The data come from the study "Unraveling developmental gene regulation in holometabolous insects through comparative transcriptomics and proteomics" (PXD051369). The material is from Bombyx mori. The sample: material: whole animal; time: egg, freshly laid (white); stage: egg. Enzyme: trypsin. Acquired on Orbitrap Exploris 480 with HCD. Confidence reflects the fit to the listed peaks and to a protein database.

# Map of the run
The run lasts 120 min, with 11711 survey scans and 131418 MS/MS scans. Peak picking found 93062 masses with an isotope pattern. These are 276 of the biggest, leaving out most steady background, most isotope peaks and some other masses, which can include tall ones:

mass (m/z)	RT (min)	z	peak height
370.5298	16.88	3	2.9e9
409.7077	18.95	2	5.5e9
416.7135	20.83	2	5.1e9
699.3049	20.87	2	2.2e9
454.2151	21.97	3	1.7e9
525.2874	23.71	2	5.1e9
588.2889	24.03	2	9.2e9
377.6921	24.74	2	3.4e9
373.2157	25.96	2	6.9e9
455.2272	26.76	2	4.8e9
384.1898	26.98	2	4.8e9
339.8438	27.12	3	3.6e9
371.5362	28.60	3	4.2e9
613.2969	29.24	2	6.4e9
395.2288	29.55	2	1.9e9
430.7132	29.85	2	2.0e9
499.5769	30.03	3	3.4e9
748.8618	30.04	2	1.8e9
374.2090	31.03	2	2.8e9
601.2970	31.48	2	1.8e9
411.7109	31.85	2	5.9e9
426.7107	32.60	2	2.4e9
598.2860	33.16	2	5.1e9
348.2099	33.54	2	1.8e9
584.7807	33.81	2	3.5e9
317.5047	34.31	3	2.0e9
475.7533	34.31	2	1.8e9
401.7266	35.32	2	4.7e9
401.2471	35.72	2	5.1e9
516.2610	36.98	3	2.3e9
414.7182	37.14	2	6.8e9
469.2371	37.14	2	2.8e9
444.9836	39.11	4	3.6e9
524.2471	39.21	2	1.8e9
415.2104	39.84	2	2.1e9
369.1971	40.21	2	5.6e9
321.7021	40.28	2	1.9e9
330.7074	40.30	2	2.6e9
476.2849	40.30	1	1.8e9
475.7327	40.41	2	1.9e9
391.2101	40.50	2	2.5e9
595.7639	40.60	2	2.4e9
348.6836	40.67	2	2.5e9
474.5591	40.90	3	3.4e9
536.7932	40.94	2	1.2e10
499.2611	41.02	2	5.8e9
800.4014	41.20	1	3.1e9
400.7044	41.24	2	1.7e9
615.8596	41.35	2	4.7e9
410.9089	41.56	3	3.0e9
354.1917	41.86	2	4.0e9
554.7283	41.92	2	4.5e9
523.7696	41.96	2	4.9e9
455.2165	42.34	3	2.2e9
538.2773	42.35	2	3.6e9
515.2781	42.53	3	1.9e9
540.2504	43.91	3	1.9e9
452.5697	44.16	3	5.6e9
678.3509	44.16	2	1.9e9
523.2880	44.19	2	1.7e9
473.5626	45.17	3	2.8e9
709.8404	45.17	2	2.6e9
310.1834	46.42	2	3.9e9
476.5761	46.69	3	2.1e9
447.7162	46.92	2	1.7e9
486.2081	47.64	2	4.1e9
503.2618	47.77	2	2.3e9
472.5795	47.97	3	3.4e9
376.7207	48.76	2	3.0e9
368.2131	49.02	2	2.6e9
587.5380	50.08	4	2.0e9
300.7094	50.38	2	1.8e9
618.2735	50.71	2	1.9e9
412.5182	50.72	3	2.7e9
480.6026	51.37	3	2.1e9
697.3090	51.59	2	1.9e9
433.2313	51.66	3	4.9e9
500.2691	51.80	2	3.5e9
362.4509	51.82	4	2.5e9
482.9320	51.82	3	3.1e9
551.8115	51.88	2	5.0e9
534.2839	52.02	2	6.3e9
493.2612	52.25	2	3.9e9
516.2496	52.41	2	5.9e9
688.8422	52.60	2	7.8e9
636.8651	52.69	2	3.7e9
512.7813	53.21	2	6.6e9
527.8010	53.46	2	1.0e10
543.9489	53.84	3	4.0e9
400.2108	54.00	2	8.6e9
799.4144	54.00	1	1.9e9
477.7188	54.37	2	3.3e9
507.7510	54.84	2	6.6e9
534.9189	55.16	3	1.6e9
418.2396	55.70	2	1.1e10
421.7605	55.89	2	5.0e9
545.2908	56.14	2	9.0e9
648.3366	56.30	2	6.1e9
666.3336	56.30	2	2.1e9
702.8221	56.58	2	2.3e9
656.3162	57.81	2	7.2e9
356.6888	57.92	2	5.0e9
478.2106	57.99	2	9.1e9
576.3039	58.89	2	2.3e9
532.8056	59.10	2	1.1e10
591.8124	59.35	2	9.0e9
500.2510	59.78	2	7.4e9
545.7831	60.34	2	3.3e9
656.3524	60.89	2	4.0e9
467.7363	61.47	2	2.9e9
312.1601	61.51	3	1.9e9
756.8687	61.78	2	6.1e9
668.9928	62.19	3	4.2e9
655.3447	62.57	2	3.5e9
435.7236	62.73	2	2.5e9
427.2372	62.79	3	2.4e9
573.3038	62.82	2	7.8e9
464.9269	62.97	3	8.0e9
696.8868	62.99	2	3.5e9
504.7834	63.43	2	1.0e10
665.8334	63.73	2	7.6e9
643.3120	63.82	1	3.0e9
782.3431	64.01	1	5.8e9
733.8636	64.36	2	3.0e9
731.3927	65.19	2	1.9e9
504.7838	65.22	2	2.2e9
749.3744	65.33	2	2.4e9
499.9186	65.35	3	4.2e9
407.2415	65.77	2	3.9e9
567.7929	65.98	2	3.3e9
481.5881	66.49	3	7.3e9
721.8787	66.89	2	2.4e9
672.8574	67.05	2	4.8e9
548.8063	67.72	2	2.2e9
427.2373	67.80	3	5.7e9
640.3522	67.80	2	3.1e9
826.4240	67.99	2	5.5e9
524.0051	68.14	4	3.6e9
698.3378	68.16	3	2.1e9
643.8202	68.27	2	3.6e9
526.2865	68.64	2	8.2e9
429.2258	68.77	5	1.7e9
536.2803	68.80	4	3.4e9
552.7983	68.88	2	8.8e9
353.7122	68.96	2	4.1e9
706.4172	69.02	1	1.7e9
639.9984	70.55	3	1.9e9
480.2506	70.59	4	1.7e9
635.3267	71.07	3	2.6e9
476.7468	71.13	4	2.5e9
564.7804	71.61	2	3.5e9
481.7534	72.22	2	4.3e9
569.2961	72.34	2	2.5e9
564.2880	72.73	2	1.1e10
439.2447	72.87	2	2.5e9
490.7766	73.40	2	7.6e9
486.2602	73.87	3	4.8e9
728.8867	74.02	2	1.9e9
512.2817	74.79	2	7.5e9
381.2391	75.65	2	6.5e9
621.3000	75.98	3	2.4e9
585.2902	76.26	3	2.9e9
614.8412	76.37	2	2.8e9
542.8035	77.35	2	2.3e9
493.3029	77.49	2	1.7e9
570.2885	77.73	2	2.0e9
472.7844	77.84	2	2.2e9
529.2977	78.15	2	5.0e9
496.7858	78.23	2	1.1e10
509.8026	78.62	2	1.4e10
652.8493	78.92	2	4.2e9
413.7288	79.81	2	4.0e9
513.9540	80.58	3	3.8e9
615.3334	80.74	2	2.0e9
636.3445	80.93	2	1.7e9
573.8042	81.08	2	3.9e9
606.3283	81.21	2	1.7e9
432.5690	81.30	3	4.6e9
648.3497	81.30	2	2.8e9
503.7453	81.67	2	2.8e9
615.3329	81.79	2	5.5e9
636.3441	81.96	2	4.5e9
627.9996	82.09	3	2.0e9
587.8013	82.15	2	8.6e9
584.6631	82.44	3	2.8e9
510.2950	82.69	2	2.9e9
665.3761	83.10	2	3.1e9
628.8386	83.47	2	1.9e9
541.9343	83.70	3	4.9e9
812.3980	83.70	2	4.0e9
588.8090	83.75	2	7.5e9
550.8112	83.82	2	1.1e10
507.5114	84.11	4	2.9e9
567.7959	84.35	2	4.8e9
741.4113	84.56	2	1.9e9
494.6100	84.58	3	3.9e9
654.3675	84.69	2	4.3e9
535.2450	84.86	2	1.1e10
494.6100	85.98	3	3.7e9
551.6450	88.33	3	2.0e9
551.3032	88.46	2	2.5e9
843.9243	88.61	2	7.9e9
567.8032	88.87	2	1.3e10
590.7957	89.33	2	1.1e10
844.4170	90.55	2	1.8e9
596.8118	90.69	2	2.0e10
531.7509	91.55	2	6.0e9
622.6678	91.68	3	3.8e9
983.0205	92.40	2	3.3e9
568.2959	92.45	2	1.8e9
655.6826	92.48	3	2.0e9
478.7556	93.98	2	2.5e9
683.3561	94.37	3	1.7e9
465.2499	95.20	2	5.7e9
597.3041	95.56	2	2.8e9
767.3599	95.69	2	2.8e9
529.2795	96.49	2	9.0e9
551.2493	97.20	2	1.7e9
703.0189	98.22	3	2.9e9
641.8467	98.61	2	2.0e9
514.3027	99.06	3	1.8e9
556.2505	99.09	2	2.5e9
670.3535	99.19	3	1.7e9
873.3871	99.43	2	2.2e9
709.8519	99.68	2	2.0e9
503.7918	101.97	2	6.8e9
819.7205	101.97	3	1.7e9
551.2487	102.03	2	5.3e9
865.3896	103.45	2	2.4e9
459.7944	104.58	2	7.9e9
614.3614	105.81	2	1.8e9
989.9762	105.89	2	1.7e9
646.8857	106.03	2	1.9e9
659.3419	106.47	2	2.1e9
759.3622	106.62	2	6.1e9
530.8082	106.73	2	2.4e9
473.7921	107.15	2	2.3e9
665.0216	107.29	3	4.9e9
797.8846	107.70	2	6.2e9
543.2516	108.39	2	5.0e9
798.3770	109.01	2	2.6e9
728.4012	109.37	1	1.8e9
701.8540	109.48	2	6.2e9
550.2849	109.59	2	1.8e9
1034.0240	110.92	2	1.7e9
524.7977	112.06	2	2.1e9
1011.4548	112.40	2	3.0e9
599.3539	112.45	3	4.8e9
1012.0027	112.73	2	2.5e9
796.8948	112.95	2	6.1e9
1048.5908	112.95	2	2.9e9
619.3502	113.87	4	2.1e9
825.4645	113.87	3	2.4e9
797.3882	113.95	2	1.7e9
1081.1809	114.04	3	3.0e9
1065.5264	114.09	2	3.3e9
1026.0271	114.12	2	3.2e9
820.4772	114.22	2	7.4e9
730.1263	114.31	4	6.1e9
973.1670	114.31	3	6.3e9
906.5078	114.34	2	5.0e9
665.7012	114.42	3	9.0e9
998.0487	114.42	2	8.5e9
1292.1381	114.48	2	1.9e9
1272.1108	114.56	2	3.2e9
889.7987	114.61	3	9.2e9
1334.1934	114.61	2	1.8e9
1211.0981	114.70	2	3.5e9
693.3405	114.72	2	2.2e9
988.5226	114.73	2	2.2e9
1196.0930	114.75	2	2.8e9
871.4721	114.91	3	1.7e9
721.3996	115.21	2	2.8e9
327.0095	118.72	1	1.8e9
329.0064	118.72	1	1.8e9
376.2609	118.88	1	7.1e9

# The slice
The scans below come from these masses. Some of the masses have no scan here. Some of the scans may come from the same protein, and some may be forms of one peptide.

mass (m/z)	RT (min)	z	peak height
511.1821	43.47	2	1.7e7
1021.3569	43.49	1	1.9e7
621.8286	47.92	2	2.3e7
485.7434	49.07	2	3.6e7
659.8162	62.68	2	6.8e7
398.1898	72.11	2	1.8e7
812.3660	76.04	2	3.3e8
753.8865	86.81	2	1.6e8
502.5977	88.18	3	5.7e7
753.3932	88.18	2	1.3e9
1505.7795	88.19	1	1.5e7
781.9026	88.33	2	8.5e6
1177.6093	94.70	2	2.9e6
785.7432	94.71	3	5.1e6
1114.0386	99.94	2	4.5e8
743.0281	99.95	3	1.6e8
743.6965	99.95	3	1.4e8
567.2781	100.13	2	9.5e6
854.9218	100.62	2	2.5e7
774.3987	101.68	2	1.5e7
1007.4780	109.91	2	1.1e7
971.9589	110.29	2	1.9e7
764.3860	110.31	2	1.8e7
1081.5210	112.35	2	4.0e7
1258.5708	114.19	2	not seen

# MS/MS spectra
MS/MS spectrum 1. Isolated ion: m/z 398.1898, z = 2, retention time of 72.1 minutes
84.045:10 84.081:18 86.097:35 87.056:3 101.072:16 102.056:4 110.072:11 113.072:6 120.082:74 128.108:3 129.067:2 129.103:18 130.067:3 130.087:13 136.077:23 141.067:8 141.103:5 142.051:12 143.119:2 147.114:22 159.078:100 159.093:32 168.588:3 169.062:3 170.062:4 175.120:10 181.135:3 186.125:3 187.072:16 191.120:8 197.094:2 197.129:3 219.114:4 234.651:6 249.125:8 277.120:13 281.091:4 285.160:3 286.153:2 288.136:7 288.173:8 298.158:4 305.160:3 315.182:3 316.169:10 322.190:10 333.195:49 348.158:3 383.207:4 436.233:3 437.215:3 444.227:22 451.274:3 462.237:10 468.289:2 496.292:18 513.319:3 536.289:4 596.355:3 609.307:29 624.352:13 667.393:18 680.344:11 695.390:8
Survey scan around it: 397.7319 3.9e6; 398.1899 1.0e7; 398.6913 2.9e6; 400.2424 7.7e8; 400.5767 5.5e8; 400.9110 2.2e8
Proposed peptide: DAFGSNGK
Est. probability: 65%
Protein: Phenoloxidase-activating factor 2 (A0A8R2HNU8), if the peptide is right
Fragment annotation: 84.081 [immonium K-NH3]; 87.056 [immonium N]; 120.082 [immonium F]; 129.103 [y1-H2O]; 130.087 [y1-NH3]; 147.114 [y1]; 159.078 [a2]; 169.062 [b2-H2O]; 186.125 [y2-H2O]; 187.072 [b2]; 305.160 [y6(2+)]; 444.227 [y5-H2O]; 462.237 [y5]; 609.307 [y6]; 680.344 [y7]

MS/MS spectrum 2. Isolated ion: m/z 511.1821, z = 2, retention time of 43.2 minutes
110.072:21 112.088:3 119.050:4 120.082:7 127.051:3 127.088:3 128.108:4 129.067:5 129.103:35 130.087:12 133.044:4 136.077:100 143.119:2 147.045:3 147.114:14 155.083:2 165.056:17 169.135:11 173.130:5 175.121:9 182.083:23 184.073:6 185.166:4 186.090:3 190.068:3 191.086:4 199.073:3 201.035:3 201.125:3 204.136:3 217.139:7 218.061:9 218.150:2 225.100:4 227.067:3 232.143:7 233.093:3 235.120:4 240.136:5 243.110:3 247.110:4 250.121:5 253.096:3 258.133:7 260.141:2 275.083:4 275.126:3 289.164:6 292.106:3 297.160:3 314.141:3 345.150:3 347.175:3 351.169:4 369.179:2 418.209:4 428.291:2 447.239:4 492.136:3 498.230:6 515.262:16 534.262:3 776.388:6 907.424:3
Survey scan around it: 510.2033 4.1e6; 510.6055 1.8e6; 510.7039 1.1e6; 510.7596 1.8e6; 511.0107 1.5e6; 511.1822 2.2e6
Proposed peptide: GC[Carbamidomethyl]GC[Carbamidomethyl]GANYY
Est. probability: 98%
Protein: Chorion early B (BmCho-103, A0A0K2S3P5)
Fragment annotation: 133.044 [immonium C(cam)]; 136.077 [immonium Y]; 182.083 [y1]; 190.068 [a2]; 218.061 [b2]; 243.110 [int GAN]; 275.083 [b3]; 345.150 [y2]; 492.136 [b5]

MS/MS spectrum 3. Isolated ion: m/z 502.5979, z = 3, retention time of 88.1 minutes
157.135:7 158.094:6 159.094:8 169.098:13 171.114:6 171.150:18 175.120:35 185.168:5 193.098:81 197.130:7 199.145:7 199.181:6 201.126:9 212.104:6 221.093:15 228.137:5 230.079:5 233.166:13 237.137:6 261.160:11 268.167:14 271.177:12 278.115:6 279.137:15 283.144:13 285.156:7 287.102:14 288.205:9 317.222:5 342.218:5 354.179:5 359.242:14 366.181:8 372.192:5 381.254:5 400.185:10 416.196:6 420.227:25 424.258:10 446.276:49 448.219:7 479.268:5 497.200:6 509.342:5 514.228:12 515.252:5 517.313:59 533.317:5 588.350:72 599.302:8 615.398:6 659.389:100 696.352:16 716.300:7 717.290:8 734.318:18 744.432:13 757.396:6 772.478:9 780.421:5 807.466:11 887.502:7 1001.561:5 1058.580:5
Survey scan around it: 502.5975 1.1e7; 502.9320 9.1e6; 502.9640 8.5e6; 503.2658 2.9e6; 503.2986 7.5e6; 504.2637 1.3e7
Proposed peptide: GYGGLGNDIAAASALR
Est. probability: 99%
Protein: Chorion class B (BmCho-80, A0A0K2S333)
Fragment annotation: 158.094 [y1-NH3]; 171.114 [int GL]; 175.120 [y1]; 193.098 [a2]; 221.093 [b2]; 228.137 [int GGL]; 230.079 [int ND]; 271.177 [y2-NH3]; 278.115 [b3]; 285.156 [int LGN]; 287.102 [int GND]; 288.205 [y2]; 342.218 [y3-NH3]; 359.242 [y3]; 400.185 [int LGND]; 420.227 [a5]; 446.276 [y4]; 448.219 [b5]; 517.313 [y5]; 588.350 [y6]; 659.389 [y7]; 716.300 [b8-H2O]; 717.290 [b8-NH3]; 734.318 [b8]; 772.478 [y8]; 887.502 [y9]

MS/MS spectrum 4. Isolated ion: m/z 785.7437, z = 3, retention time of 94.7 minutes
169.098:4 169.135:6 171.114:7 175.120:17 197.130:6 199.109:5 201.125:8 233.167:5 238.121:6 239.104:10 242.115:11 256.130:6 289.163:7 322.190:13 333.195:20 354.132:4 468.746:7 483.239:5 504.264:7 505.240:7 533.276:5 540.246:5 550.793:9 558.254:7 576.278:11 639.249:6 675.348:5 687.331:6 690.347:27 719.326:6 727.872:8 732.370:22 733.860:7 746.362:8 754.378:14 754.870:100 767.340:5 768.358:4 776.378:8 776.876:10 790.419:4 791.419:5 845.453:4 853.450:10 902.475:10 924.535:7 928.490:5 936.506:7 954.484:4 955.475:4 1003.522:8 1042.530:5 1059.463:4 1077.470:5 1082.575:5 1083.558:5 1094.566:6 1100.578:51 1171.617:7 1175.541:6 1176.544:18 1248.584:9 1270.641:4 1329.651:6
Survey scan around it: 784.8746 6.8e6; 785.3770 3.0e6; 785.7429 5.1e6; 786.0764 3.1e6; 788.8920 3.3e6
Proposed peptide: ASN[Deamidated]GGGLPVVTASAAPTGLGVASENR as its M+1 isotope
Est. probability: 90%
Protein: Chorion class B (BmCho-80, A0A0K2S333)
Fragment annotation: 175.120 [y1]; 238.121 [int PTG-H2O]; 256.130 [int PTG]; 289.163 [y2]; 505.240 [y4]; 540.246 [b7-H2O]; 550.793 [y11(2+)]; 558.254 [b7]; 576.278 [y5]; 675.348 [y6]; 732.370 [y7]; 754.378 [b9]; 845.453 [y8]; 853.450 [b10]; 902.475 [y9]; 1003.522 [y10]; 1082.575 [y11-H2O]; 1083.558 [y11-NH3]; 1094.566 [b13-H2O]; 1100.578 [y11]; 1171.617 [y12]

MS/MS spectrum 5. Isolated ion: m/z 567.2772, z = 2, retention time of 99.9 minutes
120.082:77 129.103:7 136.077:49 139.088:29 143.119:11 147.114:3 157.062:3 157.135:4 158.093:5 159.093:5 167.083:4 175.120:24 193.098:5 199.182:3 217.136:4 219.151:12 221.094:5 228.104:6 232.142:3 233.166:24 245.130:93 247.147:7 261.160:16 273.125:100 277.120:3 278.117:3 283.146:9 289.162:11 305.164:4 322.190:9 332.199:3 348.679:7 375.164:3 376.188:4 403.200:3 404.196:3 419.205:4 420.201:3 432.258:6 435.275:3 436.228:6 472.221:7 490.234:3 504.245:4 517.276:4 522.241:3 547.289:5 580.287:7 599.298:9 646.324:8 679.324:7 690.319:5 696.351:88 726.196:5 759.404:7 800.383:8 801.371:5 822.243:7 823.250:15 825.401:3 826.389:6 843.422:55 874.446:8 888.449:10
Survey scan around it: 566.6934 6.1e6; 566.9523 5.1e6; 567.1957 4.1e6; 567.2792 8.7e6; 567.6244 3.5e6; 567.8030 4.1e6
Proposed peptide: YGLGYGGYAGR
Est. probability: 45%
Protein: Chorion class B (BmCho-80, A0A0K2S333), if the peptide is right
Fragment annotation: 136.077 [immonium Y]; 158.093 [y1-NH3]; 175.120 [y1]; 193.098 [a2]; 221.094 [b2]; 232.142 [y2]; 580.287 [y6]; 800.383 [y8]

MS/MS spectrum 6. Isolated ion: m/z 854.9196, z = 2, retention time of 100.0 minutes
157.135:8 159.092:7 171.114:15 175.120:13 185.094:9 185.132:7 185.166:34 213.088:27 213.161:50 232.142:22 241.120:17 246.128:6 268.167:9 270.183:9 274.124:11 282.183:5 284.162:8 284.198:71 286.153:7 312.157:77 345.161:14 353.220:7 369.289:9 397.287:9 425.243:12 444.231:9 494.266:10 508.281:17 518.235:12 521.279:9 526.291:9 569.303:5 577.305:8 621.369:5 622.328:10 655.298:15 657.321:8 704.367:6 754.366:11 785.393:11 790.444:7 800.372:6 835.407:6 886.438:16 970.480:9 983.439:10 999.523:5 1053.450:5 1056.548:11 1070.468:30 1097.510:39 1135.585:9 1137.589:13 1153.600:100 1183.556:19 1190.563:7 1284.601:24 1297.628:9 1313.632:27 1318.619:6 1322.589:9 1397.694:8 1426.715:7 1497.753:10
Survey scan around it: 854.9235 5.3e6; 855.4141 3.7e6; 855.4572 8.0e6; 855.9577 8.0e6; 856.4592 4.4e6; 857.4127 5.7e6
Proposed peptide: GLGYGAGYGLGYGGYAGR
Est. probability: 75%
Protein: Chorion class B (BmCho-80, A0A0K2S333), if the peptide is right
Fragment annotation: 171.114 [b2]; 175.120 [y1]; 232.142 [y2]; 286.153 [y3-NH3]; 800.372 [y8]; 970.480 [y10]; 1190.563 [y12]; 1318.619 [y14]

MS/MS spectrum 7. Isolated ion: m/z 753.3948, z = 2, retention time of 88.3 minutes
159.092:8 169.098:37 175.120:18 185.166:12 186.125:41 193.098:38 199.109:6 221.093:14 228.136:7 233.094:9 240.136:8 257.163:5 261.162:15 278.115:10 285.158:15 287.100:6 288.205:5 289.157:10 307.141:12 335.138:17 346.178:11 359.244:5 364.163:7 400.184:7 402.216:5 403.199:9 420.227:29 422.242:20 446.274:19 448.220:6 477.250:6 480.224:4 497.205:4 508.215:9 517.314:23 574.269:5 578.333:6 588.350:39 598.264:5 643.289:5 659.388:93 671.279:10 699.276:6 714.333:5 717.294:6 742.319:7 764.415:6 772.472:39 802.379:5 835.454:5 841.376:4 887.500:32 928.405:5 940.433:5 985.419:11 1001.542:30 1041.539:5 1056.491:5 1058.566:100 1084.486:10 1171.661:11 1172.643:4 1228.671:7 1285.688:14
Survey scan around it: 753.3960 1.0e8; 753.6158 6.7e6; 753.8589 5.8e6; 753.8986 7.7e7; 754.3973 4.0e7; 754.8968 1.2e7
The same neutral mass as scan 3, in a different charge state and at about the same time. Recurring here: scan 3's y2, y3, y4, y5, y6, y7, y8 and y9.
Proposed peptide: GYGGLGNDIAAASALR
Est. probability: 99%
Protein: Chorion class B (BmCho-80, A0A0K2S333)
Fragment annotation: 175.120 [y1]; 193.098 [a2]; 221.093 [b2]; 228.136 [int GGL]; 278.115 [b3]; 285.158 [int LGN]; 287.100 [int GND]; 288.205 [y2]; 307.141 [a4]; 335.138 [b4]; 359.244 [y3]; 400.184 [int LGND]; 420.227 [a5]; 446.274 [y4]; 448.220 [b5]; 517.314 [y5]; 588.350 [y6]; 659.388 [y7]; 717.294 [b8-NH3]; 772.472 [y8]; 887.500 [y9]; 1001.542 [y10]; 1041.539 [y11-NH3]; 1058.566 [y11]; 1171.661 [y12]; 1228.671 [y13]; 1285.688 [y14]

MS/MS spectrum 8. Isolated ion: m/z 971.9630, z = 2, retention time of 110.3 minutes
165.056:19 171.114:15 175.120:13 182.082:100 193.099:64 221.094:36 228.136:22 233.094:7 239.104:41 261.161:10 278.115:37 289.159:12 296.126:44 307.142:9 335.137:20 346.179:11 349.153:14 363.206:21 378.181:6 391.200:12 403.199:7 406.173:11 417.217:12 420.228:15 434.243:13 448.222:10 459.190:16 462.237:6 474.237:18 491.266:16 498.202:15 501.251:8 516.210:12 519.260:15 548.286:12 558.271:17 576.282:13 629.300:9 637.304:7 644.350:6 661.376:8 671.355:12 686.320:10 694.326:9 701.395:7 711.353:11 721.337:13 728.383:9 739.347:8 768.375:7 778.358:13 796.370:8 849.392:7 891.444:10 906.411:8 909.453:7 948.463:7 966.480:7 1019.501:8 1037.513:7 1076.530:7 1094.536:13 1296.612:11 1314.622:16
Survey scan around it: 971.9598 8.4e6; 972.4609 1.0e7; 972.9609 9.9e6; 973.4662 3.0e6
Proposed peptide: GIGYAGGLGYGAGYGLGYGGY
Est. probability: 99%
Protein: Chorion class B (BmCho-80, A0A0K2S333)
Fragment annotation: 171.114 [b2]; 182.082 [y1]; 221.094 [y2-H2O]; 228.136 [b3]; 239.104 [y2]; 278.115 [y3-H2O]; 296.126 [y3]; 335.137 [int GYGG]; 349.153 [int GYAG]; 363.206 [a4]; 391.200 [b4]; 434.243 [a5]; 459.190 [y4]; 462.237 [b5]; 491.266 [a6]; 501.251 [b6-H2O]; 516.210 [y5]; 519.260 [b6]; 548.286 [a7]; 558.271 [b7-H2O]; 576.282 [b7]; 629.300 [y6]; 671.355 [b8-H2O]; 686.320 [y7]; 728.383 [b9-H2O]; 849.392 [y8]; 891.444 [b10-H2O]; 906.411 [y9]; 909.453 [b10]; 948.463 [b11-H2O]; 966.480 [b11]; 1019.501 [b12-H2O]; 1037.513 [b12]; 1076.530 [b13-H2O]; 1094.536 [b13]; 1296.612 [b15-H2O]; 1314.622 [b15]

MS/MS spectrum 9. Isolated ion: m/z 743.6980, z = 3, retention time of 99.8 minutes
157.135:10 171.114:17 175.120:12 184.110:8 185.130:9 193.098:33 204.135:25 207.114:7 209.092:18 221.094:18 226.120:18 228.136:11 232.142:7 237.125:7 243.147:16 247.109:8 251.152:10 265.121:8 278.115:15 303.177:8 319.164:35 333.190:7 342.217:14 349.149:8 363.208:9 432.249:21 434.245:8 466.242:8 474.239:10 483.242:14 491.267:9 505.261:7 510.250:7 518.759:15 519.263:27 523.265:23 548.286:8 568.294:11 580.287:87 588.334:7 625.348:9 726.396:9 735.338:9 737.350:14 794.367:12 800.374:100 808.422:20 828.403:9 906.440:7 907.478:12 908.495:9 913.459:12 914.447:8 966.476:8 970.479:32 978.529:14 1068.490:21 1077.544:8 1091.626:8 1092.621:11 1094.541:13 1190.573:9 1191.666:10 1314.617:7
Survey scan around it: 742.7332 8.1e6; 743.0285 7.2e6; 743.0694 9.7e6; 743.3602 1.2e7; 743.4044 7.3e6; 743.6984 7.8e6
Proposed peptide: GIGYAGGLGYGAGYGLGYGGYAGR as its M+2 isotope
Est. probability: 99%
Protein: Chorion class B (BmCho-80, A0A0K2S333)
Fragment annotation: 171.114 [b2]; 175.120 [y1]; 193.098 [int GY-CO]; 221.094 [int GY]; 228.136 [b3]; 232.142 [y2]; 278.115 [int GYG]; 303.177 [y3]; 466.242 [y4]; 491.267 [a6]; 519.263 [b6]; 523.265 [y5]; 580.287 [y6]; 737.350 [prec-NH3(3+)]; 800.374 [y8]; 913.459 [y9]; 966.476 [b11]; 970.479 [y10]; 1094.541 [b13]; 1190.573 [y12]; 1314.617 [b15]

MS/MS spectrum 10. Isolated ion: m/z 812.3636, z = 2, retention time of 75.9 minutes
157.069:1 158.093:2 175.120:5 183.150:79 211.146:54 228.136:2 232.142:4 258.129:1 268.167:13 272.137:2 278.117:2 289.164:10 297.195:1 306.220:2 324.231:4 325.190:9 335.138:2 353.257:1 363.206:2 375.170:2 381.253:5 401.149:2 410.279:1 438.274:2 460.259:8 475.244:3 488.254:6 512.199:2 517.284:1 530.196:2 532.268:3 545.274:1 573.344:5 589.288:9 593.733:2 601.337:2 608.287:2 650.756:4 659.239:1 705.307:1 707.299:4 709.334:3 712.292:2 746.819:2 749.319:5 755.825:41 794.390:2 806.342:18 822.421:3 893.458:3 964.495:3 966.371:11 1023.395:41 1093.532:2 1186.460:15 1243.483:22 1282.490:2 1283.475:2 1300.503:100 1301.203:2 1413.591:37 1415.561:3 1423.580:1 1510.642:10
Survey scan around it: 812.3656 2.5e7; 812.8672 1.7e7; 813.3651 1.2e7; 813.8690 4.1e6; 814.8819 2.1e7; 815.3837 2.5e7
Proposed peptide: IPIGGYGC[Carbamidomethyl]GC[Carbamidomethyl]GGWGGR
Est. probability: 99%
Protein: Chorion class B (BmCho-80, A0A0K2S333)
Fragment annotation: 158.093 [y1-NH3]; 175.120 [y1]; 183.150 [a2]; 211.146 [b2]; 228.136 [int IGG]; 232.142 [y2]; 268.167 [int PIG]; 272.137 [y3-NH3]; 278.117 [int GGY]; 289.164 [y3]; 306.220 [b3-H2O]; 324.231 [b3]; 325.190 [int PIGG]; 335.138 [int GGYG]; 353.257 [a4]; 381.253 [b4]; 410.279 [a5]; 438.274 [b5]; 475.244 [y4]; 488.254 [int PIGGY]; 512.199 [y10(2+)]; 532.268 [y5]; 545.274 [int PIGGYG]; 573.344 [a6]; 589.288 [y6]; 593.733 [y11(2+)]; 601.337 [b6]; 650.756 [y13(2+)]; 707.299 [y14(2+)]; 749.319 [y7]; 755.825 [y15(2+)]; 806.342 [y8]; 966.371 [y9]; 1023.395 [y10]; 1186.460 [y11]; 1243.483 [y12]; 1283.475 [y13-NH3]; 1300.503 [y13]; 1413.591 [y14]; 1510.642 [y15]

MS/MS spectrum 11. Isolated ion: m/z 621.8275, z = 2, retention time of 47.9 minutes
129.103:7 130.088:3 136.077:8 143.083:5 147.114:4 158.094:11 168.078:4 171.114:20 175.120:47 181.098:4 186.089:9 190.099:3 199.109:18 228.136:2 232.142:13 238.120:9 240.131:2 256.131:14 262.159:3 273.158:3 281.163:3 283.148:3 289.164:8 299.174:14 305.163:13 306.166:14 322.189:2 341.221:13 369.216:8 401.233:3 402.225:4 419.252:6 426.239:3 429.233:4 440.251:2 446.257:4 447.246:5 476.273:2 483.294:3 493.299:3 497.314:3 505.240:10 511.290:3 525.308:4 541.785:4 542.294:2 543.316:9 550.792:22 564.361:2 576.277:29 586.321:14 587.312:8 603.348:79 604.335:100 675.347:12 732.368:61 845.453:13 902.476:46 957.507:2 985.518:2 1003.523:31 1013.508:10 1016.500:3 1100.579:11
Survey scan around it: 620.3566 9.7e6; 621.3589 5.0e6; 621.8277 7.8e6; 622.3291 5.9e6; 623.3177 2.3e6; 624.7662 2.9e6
Proposed peptide: AAPTGLGVASENR
Est. probability: 99%
Protein: Chorion class B (BmCho-80, A0A0K2S333)
Fragment annotation: 143.083 [b2]; 158.094 [y1-NH3]; 171.114 [int GL]; 175.120 [y1]; 181.098 [int PT-H2O]; 199.109 [int PT]; 228.136 [int GLG]; 238.120 [int PTG-H2O]; 256.131 [int PTG]; 289.164 [y2]; 341.221 [int LGVA]; 369.216 [int PTGL]; 426.239 [int PTGLG]; 483.294 [a6]; 505.240 [y4]; 511.290 [b6]; 525.308 [int PTGLGV]; 541.785 [y11-H2O(2+)]; 550.792 [y11(2+)]; 576.277 [y5]; 675.347 [y6]; 732.368 [y7]; 845.453 [y8]; 902.476 [y9]; 985.518 [y10-H2O]; 1003.523 [y10]; 1100.579 [y11]

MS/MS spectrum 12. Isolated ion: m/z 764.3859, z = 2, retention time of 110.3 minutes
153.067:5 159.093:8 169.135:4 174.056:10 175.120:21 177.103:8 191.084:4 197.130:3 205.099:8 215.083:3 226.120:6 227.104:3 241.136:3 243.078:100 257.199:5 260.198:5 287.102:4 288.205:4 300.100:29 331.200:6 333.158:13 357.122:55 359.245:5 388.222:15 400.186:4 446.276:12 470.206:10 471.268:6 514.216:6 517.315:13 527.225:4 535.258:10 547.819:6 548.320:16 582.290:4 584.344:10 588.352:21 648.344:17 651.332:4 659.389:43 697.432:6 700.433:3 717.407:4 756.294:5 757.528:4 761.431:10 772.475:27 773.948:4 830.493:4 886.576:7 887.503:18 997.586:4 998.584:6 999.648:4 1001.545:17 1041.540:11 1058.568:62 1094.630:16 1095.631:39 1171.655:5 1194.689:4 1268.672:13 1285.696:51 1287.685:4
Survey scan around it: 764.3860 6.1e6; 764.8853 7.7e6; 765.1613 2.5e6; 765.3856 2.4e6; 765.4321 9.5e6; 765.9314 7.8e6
Proposed peptide: no peptide assigned

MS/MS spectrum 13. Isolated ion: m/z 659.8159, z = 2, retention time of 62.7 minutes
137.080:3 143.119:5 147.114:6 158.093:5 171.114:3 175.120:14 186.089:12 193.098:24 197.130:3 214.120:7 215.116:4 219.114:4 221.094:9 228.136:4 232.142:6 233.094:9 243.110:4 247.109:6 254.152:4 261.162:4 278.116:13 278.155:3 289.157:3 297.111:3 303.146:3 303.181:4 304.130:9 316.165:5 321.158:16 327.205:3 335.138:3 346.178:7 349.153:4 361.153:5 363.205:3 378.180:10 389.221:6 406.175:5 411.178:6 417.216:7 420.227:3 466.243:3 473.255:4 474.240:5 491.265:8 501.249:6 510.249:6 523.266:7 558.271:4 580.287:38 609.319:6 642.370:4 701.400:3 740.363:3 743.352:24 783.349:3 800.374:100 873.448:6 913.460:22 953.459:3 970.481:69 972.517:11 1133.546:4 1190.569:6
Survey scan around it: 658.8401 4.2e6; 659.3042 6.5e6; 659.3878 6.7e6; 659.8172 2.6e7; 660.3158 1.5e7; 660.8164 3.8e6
Proposed peptide: GAGYGLGYGGYAGR
Est. probability: 99%
Protein: Chorion class B (BmCho-80, A0A0K2S333)
Fragment annotation: 143.119 [int GL-CO]; 158.093 [a3]; 171.114 [int GL]; 175.120 [y1]; 186.089 [b3]; 193.098 [int GY-CO]; 215.116 [y2-NH3]; 221.094 [int GY]; 228.136 [int GLG]; 232.142 [y2]; 278.116 [int GYG]; 303.181 [y3]; 321.158 [a4]; 335.138 [int GYGG]; 349.153 [b4]; 378.180 [a5]; 406.175 [b5]; 466.243 [y4]; 501.249 [b6-H2O]; 523.266 [y5]; 558.271 [b7-H2O]; 580.287 [y6]; 743.352 [y7]; 783.349 [y8-NH3]; 800.374 [y8]; 913.460 [y9]; 953.459 [y10-NH3]; 970.481 [y10]; 1133.546 [y11]; 1190.569 [y12]

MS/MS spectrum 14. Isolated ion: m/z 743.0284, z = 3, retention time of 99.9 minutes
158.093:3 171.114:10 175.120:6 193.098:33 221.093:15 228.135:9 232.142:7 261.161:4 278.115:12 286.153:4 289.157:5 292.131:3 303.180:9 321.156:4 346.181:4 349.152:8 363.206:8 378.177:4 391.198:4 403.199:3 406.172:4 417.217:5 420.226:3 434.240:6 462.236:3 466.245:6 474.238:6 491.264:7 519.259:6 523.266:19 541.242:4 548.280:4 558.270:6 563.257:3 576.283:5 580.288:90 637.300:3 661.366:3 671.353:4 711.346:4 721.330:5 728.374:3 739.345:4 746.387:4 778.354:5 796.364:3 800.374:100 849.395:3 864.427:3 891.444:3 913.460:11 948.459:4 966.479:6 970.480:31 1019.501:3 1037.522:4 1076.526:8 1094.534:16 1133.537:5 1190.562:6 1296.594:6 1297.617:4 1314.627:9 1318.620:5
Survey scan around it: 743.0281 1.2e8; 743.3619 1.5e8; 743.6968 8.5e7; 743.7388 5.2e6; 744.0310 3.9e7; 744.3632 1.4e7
Against scan 8, this peptide measures about 284.15 Da heavier. The peaks in common include that scan's b4, b5, b6, b7, b11, b12, b13 and b15. Moved by the same mass: scan 8's y1 to 466.245 (y4 here), y2 to 523.266 (y5 here), y3 to 580.288 (y6 here), y5 to 800.374 (y8 here), y6 to 913.460 (y9 here).
Proposed peptide: GIGYAGGLGYGAGYGLGYGGYAGR
Est. probability: 99%
Protein: Chorion class B (BmCho-80, A0A0K2S333)
Fragment annotation: 158.093 [y1-NH3]; 171.114 [b2]; 175.120 [y1]; 193.098 [int GY-CO]; 221.093 [int GY]; 228.135 [b3]; 232.142 [y2]; 278.115 [int GYG]; 286.153 [y3-NH3]; 292.131 [int GYA]; 303.180 [y3]; 349.152 [int GYAG]; 363.206 [a4]; 391.198 [b4]; 434.240 [a5]; 462.236 [b5]; 466.245 [y4]; 491.264 [a6]; 519.259 [b6]; 523.266 [y5]; 558.270 [b7-H2O]; 563.257 [y6-NH3]; 576.283 [b7]; 580.288 [y6]; 671.353 [b8-H2O]; 728.374 [b9-H2O]; 746.387 [b9]; 800.374 [y8]; 891.444 [b10-H2O]; 913.460 [y9]; 948.459 [b11-H2O]; 966.479 [b11]; 970.480 [y10]; 1019.501 [b12-H2O]; 1037.522 [b12]; 1076.526 [b13-H2O]; 1094.534 [b13]; 1133.537 [y11]; 1190.562 [y12]; 1296.594 [b15-H2O]; 1314.627 [b15]; 1318.620 [y14]

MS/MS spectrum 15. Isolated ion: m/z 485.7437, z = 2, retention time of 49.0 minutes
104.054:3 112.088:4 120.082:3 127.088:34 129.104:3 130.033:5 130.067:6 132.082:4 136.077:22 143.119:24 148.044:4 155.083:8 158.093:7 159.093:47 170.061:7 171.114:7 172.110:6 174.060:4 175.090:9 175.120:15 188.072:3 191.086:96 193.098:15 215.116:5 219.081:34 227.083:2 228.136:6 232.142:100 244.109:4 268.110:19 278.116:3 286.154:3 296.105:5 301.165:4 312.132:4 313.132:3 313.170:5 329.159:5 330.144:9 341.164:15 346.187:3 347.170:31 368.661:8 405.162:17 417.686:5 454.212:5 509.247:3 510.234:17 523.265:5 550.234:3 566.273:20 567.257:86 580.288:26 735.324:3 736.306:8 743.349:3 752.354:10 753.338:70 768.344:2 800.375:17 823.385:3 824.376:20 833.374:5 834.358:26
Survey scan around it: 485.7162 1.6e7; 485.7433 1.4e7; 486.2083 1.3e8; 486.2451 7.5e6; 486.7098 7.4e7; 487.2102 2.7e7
Against scan 13, the neutral mass is about 348.14 Da lighter. Recurring here: that scan's y1, y2, y5, y6, y7 and y8.
Proposed peptide: GLGYGGYAGR
Est. probability: 99%
Protein: Chorion class B (BmCho-80, A0A0K2S333)
Fragment annotation: 112.088 [immonium R-NH3]; 136.077 [immonium Y]; 143.119 [a2]; 158.093 [y1-NH3]; 171.114 [b2]; 175.120 [y1]; 215.116 [y2-NH3]; 228.136 [b3]; 232.142 [y2]; 278.116 [int GYG]; 286.154 [y3-NH3]; 523.265 [y5]; 580.288 [y6]; 743.349 [y7]; 800.375 [y8]

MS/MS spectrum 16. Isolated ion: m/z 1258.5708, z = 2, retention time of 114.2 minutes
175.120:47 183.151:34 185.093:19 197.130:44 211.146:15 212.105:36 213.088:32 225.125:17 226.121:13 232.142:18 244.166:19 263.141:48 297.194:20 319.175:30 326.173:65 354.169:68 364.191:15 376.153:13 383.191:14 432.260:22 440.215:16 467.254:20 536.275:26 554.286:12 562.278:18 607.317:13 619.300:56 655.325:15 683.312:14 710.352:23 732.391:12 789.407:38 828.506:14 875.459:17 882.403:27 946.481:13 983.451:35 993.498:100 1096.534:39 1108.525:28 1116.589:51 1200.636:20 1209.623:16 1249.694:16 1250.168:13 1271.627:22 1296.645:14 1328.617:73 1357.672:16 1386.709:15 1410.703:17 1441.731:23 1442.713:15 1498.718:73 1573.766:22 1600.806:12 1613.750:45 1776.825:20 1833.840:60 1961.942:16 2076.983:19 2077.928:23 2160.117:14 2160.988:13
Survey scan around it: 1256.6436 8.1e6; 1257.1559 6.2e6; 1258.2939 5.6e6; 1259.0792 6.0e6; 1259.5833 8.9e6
Proposed peptide: GGPLDGWGYDGLGYDGFGIGGWSGR
Est. probability: 99%
Protein: Chorion early B (BmCho-103, A0A0K2S3P5)
Fragment annotation: 175.120 [y1]; 212.105 [b3]; 232.142 [y2]; 319.175 [y3]; 326.173 [int PLD]; 440.215 [b5]; 562.278 [y5]; 619.300 [y6]; 732.391 [y7]; 789.407 [y8]; 993.498 [y10]; 1108.525 [y11]; 1328.617 [y13]; 1498.718 [y15]; 1613.750 [y16]; 1776.825 [y17]; 1833.840 [y18]

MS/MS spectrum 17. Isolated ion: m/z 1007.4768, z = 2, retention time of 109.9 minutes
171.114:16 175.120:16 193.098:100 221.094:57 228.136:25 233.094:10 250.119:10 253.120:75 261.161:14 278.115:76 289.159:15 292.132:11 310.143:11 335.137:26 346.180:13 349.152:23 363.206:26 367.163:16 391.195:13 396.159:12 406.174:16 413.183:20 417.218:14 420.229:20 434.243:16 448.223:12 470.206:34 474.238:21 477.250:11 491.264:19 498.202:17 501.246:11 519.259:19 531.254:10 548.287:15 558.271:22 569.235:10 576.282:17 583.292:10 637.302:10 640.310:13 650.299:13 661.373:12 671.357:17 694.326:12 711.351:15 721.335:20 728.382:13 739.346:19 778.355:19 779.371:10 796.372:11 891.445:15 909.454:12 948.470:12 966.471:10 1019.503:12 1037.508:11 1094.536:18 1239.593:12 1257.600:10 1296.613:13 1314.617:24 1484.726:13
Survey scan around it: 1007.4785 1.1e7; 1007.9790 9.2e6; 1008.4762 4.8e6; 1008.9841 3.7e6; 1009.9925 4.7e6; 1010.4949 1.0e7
Relative to scan 8, the neutral mass is about 71.03 Da heavier. Recurring here: that scan's b4, b6, b7, b10, b11, b12, b13 and b15. Shifted by that mass: scan 8's y3 to 367.163 (y4 here).
Proposed peptide: GIGYAGGLGYGAGYGLGYGGYA
Est. probability: 98%
Protein: Chorion class B (BmCho-80, A0A0K2S333)
Fragment annotation: 171.114 [b2]; 228.136 [b3]; 253.120 [y2]; 278.115 [int GYG]; 292.132 [y3-H2O]; 310.143 [y3]; 335.137 [int GYGG]; 349.152 [y4-H2O]; 363.206 [a4]; 367.163 [y4]; 391.195 [b4]; 491.264 [a6]; 501.246 [b6-H2O]; 519.259 [b6]; 548.287 [a7]; 558.271 [b7-H2O]; 576.282 [b7]; 671.357 [b8-H2O]; 728.382 [b9-H2O]; 891.445 [b10-H2O]; 909.454 [b10]; 948.470 [b11-H2O]; 966.471 [b11]; 1019.503 [b12-H2O]; 1037.508 [b12]; 1094.536 [b13]; 1239.593 [b14-H2O]; 1257.600 [b14]; 1296.613 [b15-H2O]; 1314.617 [b15]; 1484.726 [b17]

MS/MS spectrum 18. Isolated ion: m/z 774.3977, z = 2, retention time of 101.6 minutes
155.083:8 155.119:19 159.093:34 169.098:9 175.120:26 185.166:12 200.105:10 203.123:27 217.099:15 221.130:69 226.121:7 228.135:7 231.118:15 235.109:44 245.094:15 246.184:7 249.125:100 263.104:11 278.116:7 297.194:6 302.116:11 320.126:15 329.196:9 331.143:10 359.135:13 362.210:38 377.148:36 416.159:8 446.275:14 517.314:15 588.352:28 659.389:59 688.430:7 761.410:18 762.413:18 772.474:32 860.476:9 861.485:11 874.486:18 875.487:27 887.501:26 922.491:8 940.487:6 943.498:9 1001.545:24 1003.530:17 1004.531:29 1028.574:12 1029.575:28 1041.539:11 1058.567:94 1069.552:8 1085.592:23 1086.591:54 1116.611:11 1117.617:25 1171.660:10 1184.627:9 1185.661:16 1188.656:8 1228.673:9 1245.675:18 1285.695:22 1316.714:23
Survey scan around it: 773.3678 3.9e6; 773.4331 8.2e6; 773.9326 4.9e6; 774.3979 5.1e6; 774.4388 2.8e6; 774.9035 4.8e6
Compared with scan 7, this peptide measures about 42.01 Da heavier. Shared peaks include scan 7's y7, y8, y9, y10, y11, y12, y13 and y14. Shifted by that mass: that scan's b2 to 263.104, b3 to 320.126, b4 to 377.148.
Proposed peptide: [Acetyl]-GYGGLGNDIAAASALR
Est. probability: 80%
Protein: Chorion class B (BmCho-80, A0A0K2S333), if the peptide is right
Fragment annotation: 175.120 [y1]; 228.135 [int GGL]; 235.109 [a2]; 245.094 [b2-H2O]; 263.104 [b2]; 278.116 [int YGG]; 302.116 [b3-H2O]; 320.126 [b3]; 359.135 [b4-H2O]; 377.148 [b4]; 446.275 [y4]; 517.314 [y5]; 588.352 [y6]; 659.389 [y7]; 772.474 [y8]; 887.501 [y9]; 1001.545 [y10]; 1041.539 [y11-NH3]; 1058.567 [y11]; 1171.660 [y12]; 1228.673 [y13]; 1285.695 [y14]

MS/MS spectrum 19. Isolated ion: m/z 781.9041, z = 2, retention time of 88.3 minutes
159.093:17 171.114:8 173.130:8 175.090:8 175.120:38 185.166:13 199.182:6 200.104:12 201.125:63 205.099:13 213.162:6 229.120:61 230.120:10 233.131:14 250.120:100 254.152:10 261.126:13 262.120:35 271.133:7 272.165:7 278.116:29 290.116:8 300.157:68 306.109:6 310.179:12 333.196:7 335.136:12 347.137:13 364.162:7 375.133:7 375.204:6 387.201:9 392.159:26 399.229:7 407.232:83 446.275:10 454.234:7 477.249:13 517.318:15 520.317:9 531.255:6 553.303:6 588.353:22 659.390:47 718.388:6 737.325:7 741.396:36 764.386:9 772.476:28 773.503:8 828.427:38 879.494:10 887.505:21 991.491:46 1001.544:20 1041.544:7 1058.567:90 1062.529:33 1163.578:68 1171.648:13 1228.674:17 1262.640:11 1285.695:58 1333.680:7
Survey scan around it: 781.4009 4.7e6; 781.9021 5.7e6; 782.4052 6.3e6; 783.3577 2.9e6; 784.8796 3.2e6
Compared with scan 7, this peptide measures about 57.02 Da heavier. Shared peaks include that scan's y7, y8, y9, y10, y11, y12, y13 and y14. Moved by the same mass: scan 7's b2 to 278.116, b3 to 335.136, b4 to 392.159.
Proposed peptide: [Carbamidomethyl]-GYGGLGNDIAAASALR
Est. probability: 70%
Protein: Chorion class B (BmCho-80, A0A0K2S333), if the peptide is right
Fragment annotation: 175.120 [y1]; 250.120 [a2]; 254.152 [int SAL-H2O]; 272.165 [int SAL]; 278.116 [b2]; 300.157 [int DIA]; 335.136 [b3]; 364.162 [a4]; 392.159 [b4]; 446.275 [y4]; 517.318 [y5]; 588.353 [y6]; 659.390 [y7]; 772.476 [y8]; 887.505 [y9]; 1001.544 [y10]; 1041.544 [y11-NH3]; 1058.567 [y11]; 1171.648 [y12]; 1228.674 [y13]; 1285.695 [y14]

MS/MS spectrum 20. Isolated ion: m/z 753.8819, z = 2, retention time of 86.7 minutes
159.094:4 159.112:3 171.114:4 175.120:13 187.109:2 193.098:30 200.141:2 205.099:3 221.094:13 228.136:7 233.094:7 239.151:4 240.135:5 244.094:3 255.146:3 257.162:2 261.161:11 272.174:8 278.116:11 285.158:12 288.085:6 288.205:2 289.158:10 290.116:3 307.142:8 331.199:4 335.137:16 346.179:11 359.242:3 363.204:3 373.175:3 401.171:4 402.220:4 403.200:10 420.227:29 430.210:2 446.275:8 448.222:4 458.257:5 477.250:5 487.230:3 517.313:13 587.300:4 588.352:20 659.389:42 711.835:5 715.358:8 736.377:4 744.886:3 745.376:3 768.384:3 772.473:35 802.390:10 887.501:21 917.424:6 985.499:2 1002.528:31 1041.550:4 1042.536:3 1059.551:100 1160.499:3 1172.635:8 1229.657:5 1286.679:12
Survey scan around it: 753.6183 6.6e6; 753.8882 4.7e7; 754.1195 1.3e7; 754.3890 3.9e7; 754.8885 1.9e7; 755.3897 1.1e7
Compared with scan 7, this peptide measures about 0.97 Da heavier. Recurring here: scan 7's y2, y3, y4, y5, y6, y7, y8 and y9. Shifted by that mass: scan 7's y10 to 1002.528, y11 to 1059.551, y12 to 1172.635, y13 to 1229.657, y14 to 1286.679.
Proposed peptide: GYGGLGN[Deamidated]DIAAASALR
Est. probability: 99%
Protein: Chorion class B (BmCho-80, A0A0K2S333)
Fragment annotation: 171.114 [int GL]; 175.120 [y1]; 193.098 [a2]; 221.094 [b2]; 228.136 [int GGL]; 278.116 [b3]; 285.158 [int GGLG]; 288.085 [int GN[Deamidated]D]; 288.205 [y2]; 307.142 [a4]; 335.137 [b4]; 359.242 [y3]; 401.171 [int LGN[Deamidated]D]; 420.227 [a5]; 430.210 [b5-H2O]; 446.275 [y4]; 448.222 [b5]; 487.230 [b6-H2O]; 517.313 [y5]; 588.352 [y6]; 659.389 [y7]; 744.886 [prec-H2O(2+)]; 745.376 [prec-NH3(2+)]; 772.473 [y8]; 887.501 [y9]; 985.499 [y10-NH3]; 1002.528 [y10]; 1059.551 [y11]; 1172.635 [y12]; 1229.657 [y13]; 1286.679 [y14]

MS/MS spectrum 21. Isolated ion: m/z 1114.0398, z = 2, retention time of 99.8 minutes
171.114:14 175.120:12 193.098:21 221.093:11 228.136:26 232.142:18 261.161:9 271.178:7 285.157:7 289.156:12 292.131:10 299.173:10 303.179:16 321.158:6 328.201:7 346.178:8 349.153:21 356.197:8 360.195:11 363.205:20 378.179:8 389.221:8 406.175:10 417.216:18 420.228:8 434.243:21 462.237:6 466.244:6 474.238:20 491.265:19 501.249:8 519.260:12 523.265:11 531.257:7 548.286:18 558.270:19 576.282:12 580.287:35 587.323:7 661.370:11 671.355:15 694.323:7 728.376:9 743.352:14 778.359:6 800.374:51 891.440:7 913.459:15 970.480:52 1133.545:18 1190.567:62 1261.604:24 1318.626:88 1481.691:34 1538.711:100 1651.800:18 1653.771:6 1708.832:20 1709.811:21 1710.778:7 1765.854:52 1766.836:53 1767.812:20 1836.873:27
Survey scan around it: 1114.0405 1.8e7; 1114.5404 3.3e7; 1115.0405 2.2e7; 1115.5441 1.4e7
The same neutral mass as scan 14, in a different charge state and at about the same time. The peaks in common include scan 14's y5, y6, y8, y9, y10, y11, y12 and y14.
Proposed peptide: GIGYAGGLGYGAGYGLGYGGYAGR
Est. probability: 99%
Protein: Chorion class B (BmCho-80, A0A0K2S333)
Fragment annotation: 171.114 [b2]; 175.120 [y1]; 193.098 [int GY-CO]; 221.093 [int GY]; 228.136 [b3]; 232.142 [y2]; 285.157 [int GGLG]; 292.131 [int GYA]; 299.173 [int AGGL]; 303.179 [y3]; 349.153 [int GYAG]; 434.243 [a5]; 462.237 [b5]; 466.244 [y4]; 491.265 [a6]; 501.249 [b6-H2O]; 519.260 [b6]; 523.265 [y5]; 548.286 [a7]; 558.270 [b7-H2O]; 576.282 [b7]; 580.287 [y6]; 671.355 [b8-H2O]; 728.376 [b9-H2O]; 743.352 [y7]; 800.374 [y8]; 891.440 [b10-H2O]; 913.459 [y9]; 970.480 [y10]; 1133.545 [y11]; 1190.567 [y12]; 1261.604 [y13]; 1318.626 [y14]; 1481.691 [y15]; 1538.711 [y16]; 1651.800 [y17]; 1708.832 [y18]; 1765.854 [y19]; 1836.873 [y20]

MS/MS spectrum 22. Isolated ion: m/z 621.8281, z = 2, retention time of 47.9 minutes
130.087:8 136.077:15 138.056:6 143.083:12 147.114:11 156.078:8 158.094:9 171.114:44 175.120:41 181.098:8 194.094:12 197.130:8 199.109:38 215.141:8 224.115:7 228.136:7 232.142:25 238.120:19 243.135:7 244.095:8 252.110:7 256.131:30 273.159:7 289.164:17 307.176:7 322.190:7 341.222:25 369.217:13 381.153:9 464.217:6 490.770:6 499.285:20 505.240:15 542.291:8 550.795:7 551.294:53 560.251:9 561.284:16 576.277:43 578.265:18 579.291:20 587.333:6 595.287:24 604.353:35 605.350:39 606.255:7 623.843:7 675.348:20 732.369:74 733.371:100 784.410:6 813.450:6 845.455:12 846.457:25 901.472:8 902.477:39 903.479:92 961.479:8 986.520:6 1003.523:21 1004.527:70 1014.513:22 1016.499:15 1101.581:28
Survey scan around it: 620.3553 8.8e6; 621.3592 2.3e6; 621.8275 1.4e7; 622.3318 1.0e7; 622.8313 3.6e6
Same precursor as scan 11 and at about the same time. Shared peaks include that scan's y4, y5, y6, y7, y8, y9, y10 and y11(2+).
Proposed peptide: AAPTGLGVASENR
Est. probability: 99%
Protein: Chorion class B (BmCho-80, A0A0K2S333)
Fragment annotation: 143.083 [b2]; 158.094 [y1-NH3]; 175.120 [y1]; 228.136 [int GLG]; 238.120 [int PTG-H2O]; 256.131 [int PTG]; 289.164 [y2]; 341.222 [int LGVA]; 369.217 [int PTGL]; 505.240 [y4]; 550.795 [y11(2+)]; 576.277 [y5]; 675.348 [y6]; 732.369 [y7]; 845.455 [y8]; 902.477 [y9]; 1003.523 [y10]

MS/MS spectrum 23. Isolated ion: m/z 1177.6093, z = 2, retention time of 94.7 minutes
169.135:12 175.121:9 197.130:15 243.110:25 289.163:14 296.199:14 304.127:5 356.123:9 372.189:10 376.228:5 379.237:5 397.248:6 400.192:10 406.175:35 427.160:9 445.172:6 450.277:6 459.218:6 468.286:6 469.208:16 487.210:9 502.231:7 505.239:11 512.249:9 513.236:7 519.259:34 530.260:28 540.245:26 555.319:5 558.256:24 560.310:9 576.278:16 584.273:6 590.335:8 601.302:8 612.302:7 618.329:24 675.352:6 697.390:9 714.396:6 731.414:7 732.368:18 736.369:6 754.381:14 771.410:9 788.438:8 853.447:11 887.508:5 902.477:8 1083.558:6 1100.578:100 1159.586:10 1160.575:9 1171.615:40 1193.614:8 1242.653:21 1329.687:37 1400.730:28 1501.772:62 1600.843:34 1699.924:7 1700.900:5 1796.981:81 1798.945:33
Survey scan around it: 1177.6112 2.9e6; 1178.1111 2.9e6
Against scan 22, this peptide measures about 1111.56 Da heavier. Recurring here: that scan's y1, y2, y4, y5, y6, y7 and y9.
Proposed peptide: ASN[Deamidated]GGGLPVVTASAAPTGLGVASENR
Est. probability: 90%
Protein: Chorion class B (BmCho-80, A0A0K2S333)
Fragment annotation: 169.135 [int PV-CO]; 175.121 [y1]; 197.130 [int PV]; 289.163 [y2]; 296.199 [int PVV]; 397.248 [int PVVT]; 427.160 [b6-H2O]; 445.172 [b6]; 468.286 [int PVVTA]; 505.239 [y4]; 530.260 [a7]; 540.245 [b7-H2O]; 555.319 [int PVVTAS]; 558.256 [b7]; 576.278 [y5]; 675.352 [y6]; 732.368 [y7]; 736.369 [b9-H2O]; 754.381 [b9]; 853.447 [b10]; 902.477 [y9]; 1083.558 [y11-NH3]; 1100.578 [y11]; 1171.615 [y12]; 1242.653 [y13]; 1329.687 [y14]; 1400.730 [y15]; 1501.772 [y16]; 1600.843 [y17]; 1699.924 [y18]

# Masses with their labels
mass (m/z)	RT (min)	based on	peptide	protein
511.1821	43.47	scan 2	GC[Carbamidomethyl]GC[Carbamidomethyl]GANYY	BmCho-103
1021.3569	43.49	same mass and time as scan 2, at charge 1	GC[Carbamidomethyl]GC[Carbamidomethyl]GANYY	BmCho-103
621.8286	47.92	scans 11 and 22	AAPTGLGVASENR	BmCho-80
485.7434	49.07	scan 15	GLGYGGYAGR	BmCho-80
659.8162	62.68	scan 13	GAGYGLGYGGYAGR	BmCho-80
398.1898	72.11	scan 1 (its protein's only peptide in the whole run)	DAFGSNGK (uncertain)	Phenoloxidase-activating factor 2 (A0A8R2HNU8), if the peptide is right (rests on one peptide)
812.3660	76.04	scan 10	IPIGGYGC[Carbamidomethyl]GC[Carbamidomethyl]GGWGGR	BmCho-80
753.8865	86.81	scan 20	GYGGLGN[Deamidated]DIAAASALR	BmCho-80
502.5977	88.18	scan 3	GYGGLGNDIAAASALR	BmCho-80
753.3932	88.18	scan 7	GYGGLGNDIAAASALR	BmCho-80
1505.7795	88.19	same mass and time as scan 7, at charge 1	GYGGLGNDIAAASALR	BmCho-80
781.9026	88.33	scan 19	[Carbamidomethyl]-GYGGLGNDIAAASALR (uncertain)	BmCho-80, if the peptide is right
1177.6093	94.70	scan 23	ASN[Deamidated]GGGLPVVTASAAPTGLGVASENR	BmCho-80
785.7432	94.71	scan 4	ASN[Deamidated]GGGLPVVTASAAPTGLGVASENR as its M+1 isotope	BmCho-80
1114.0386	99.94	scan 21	GIGYAGGLGYGAGYGLGYGGYAGR	BmCho-80
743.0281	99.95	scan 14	GIGYAGGLGYGAGYGLGYGGYAGR	BmCho-80
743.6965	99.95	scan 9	GIGYAGGLGYGAGYGLGYGGYAGR as its M+2 isotope	BmCho-80
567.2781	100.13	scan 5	YGLGYGGYAGR (only a guess)	BmCho-80, if the peptide is right
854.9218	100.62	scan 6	GLGYGAGYGLGYGGYAGR (uncertain)	BmCho-80, if the peptide is right
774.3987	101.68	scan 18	[Acetyl]-GYGGLGNDIAAASALR (uncertain)	BmCho-80, if the peptide is right
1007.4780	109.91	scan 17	GIGYAGGLGYGAGYGLGYGGYA	BmCho-80
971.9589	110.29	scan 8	GIGYAGGLGYGAGYGLGYGGY	BmCho-80
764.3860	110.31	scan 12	unassigned	-
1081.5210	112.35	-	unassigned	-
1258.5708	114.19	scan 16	GGPLDGWGYDGLGYDGFGIGGWSGR	BmCho-103

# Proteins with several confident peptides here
- Scans 2 and 16: 2 peptides of Chorion early B (BmCho-103, A0A0K2S3P5). These scans cover residues 31-55 and 186-194 of its 194 residues.
- Scans 3, 4, 7, 8, 9, 10, 11, 13, 14, 15, 17, 20, 21, 22 and 23: 9 peptides of Chorion class B (BmCho-80, A0A0K2S333). These scans cover residues 22-79 and 126-149 of its 159 residues. Scans 5, 6, 18 and 19 may belong here too.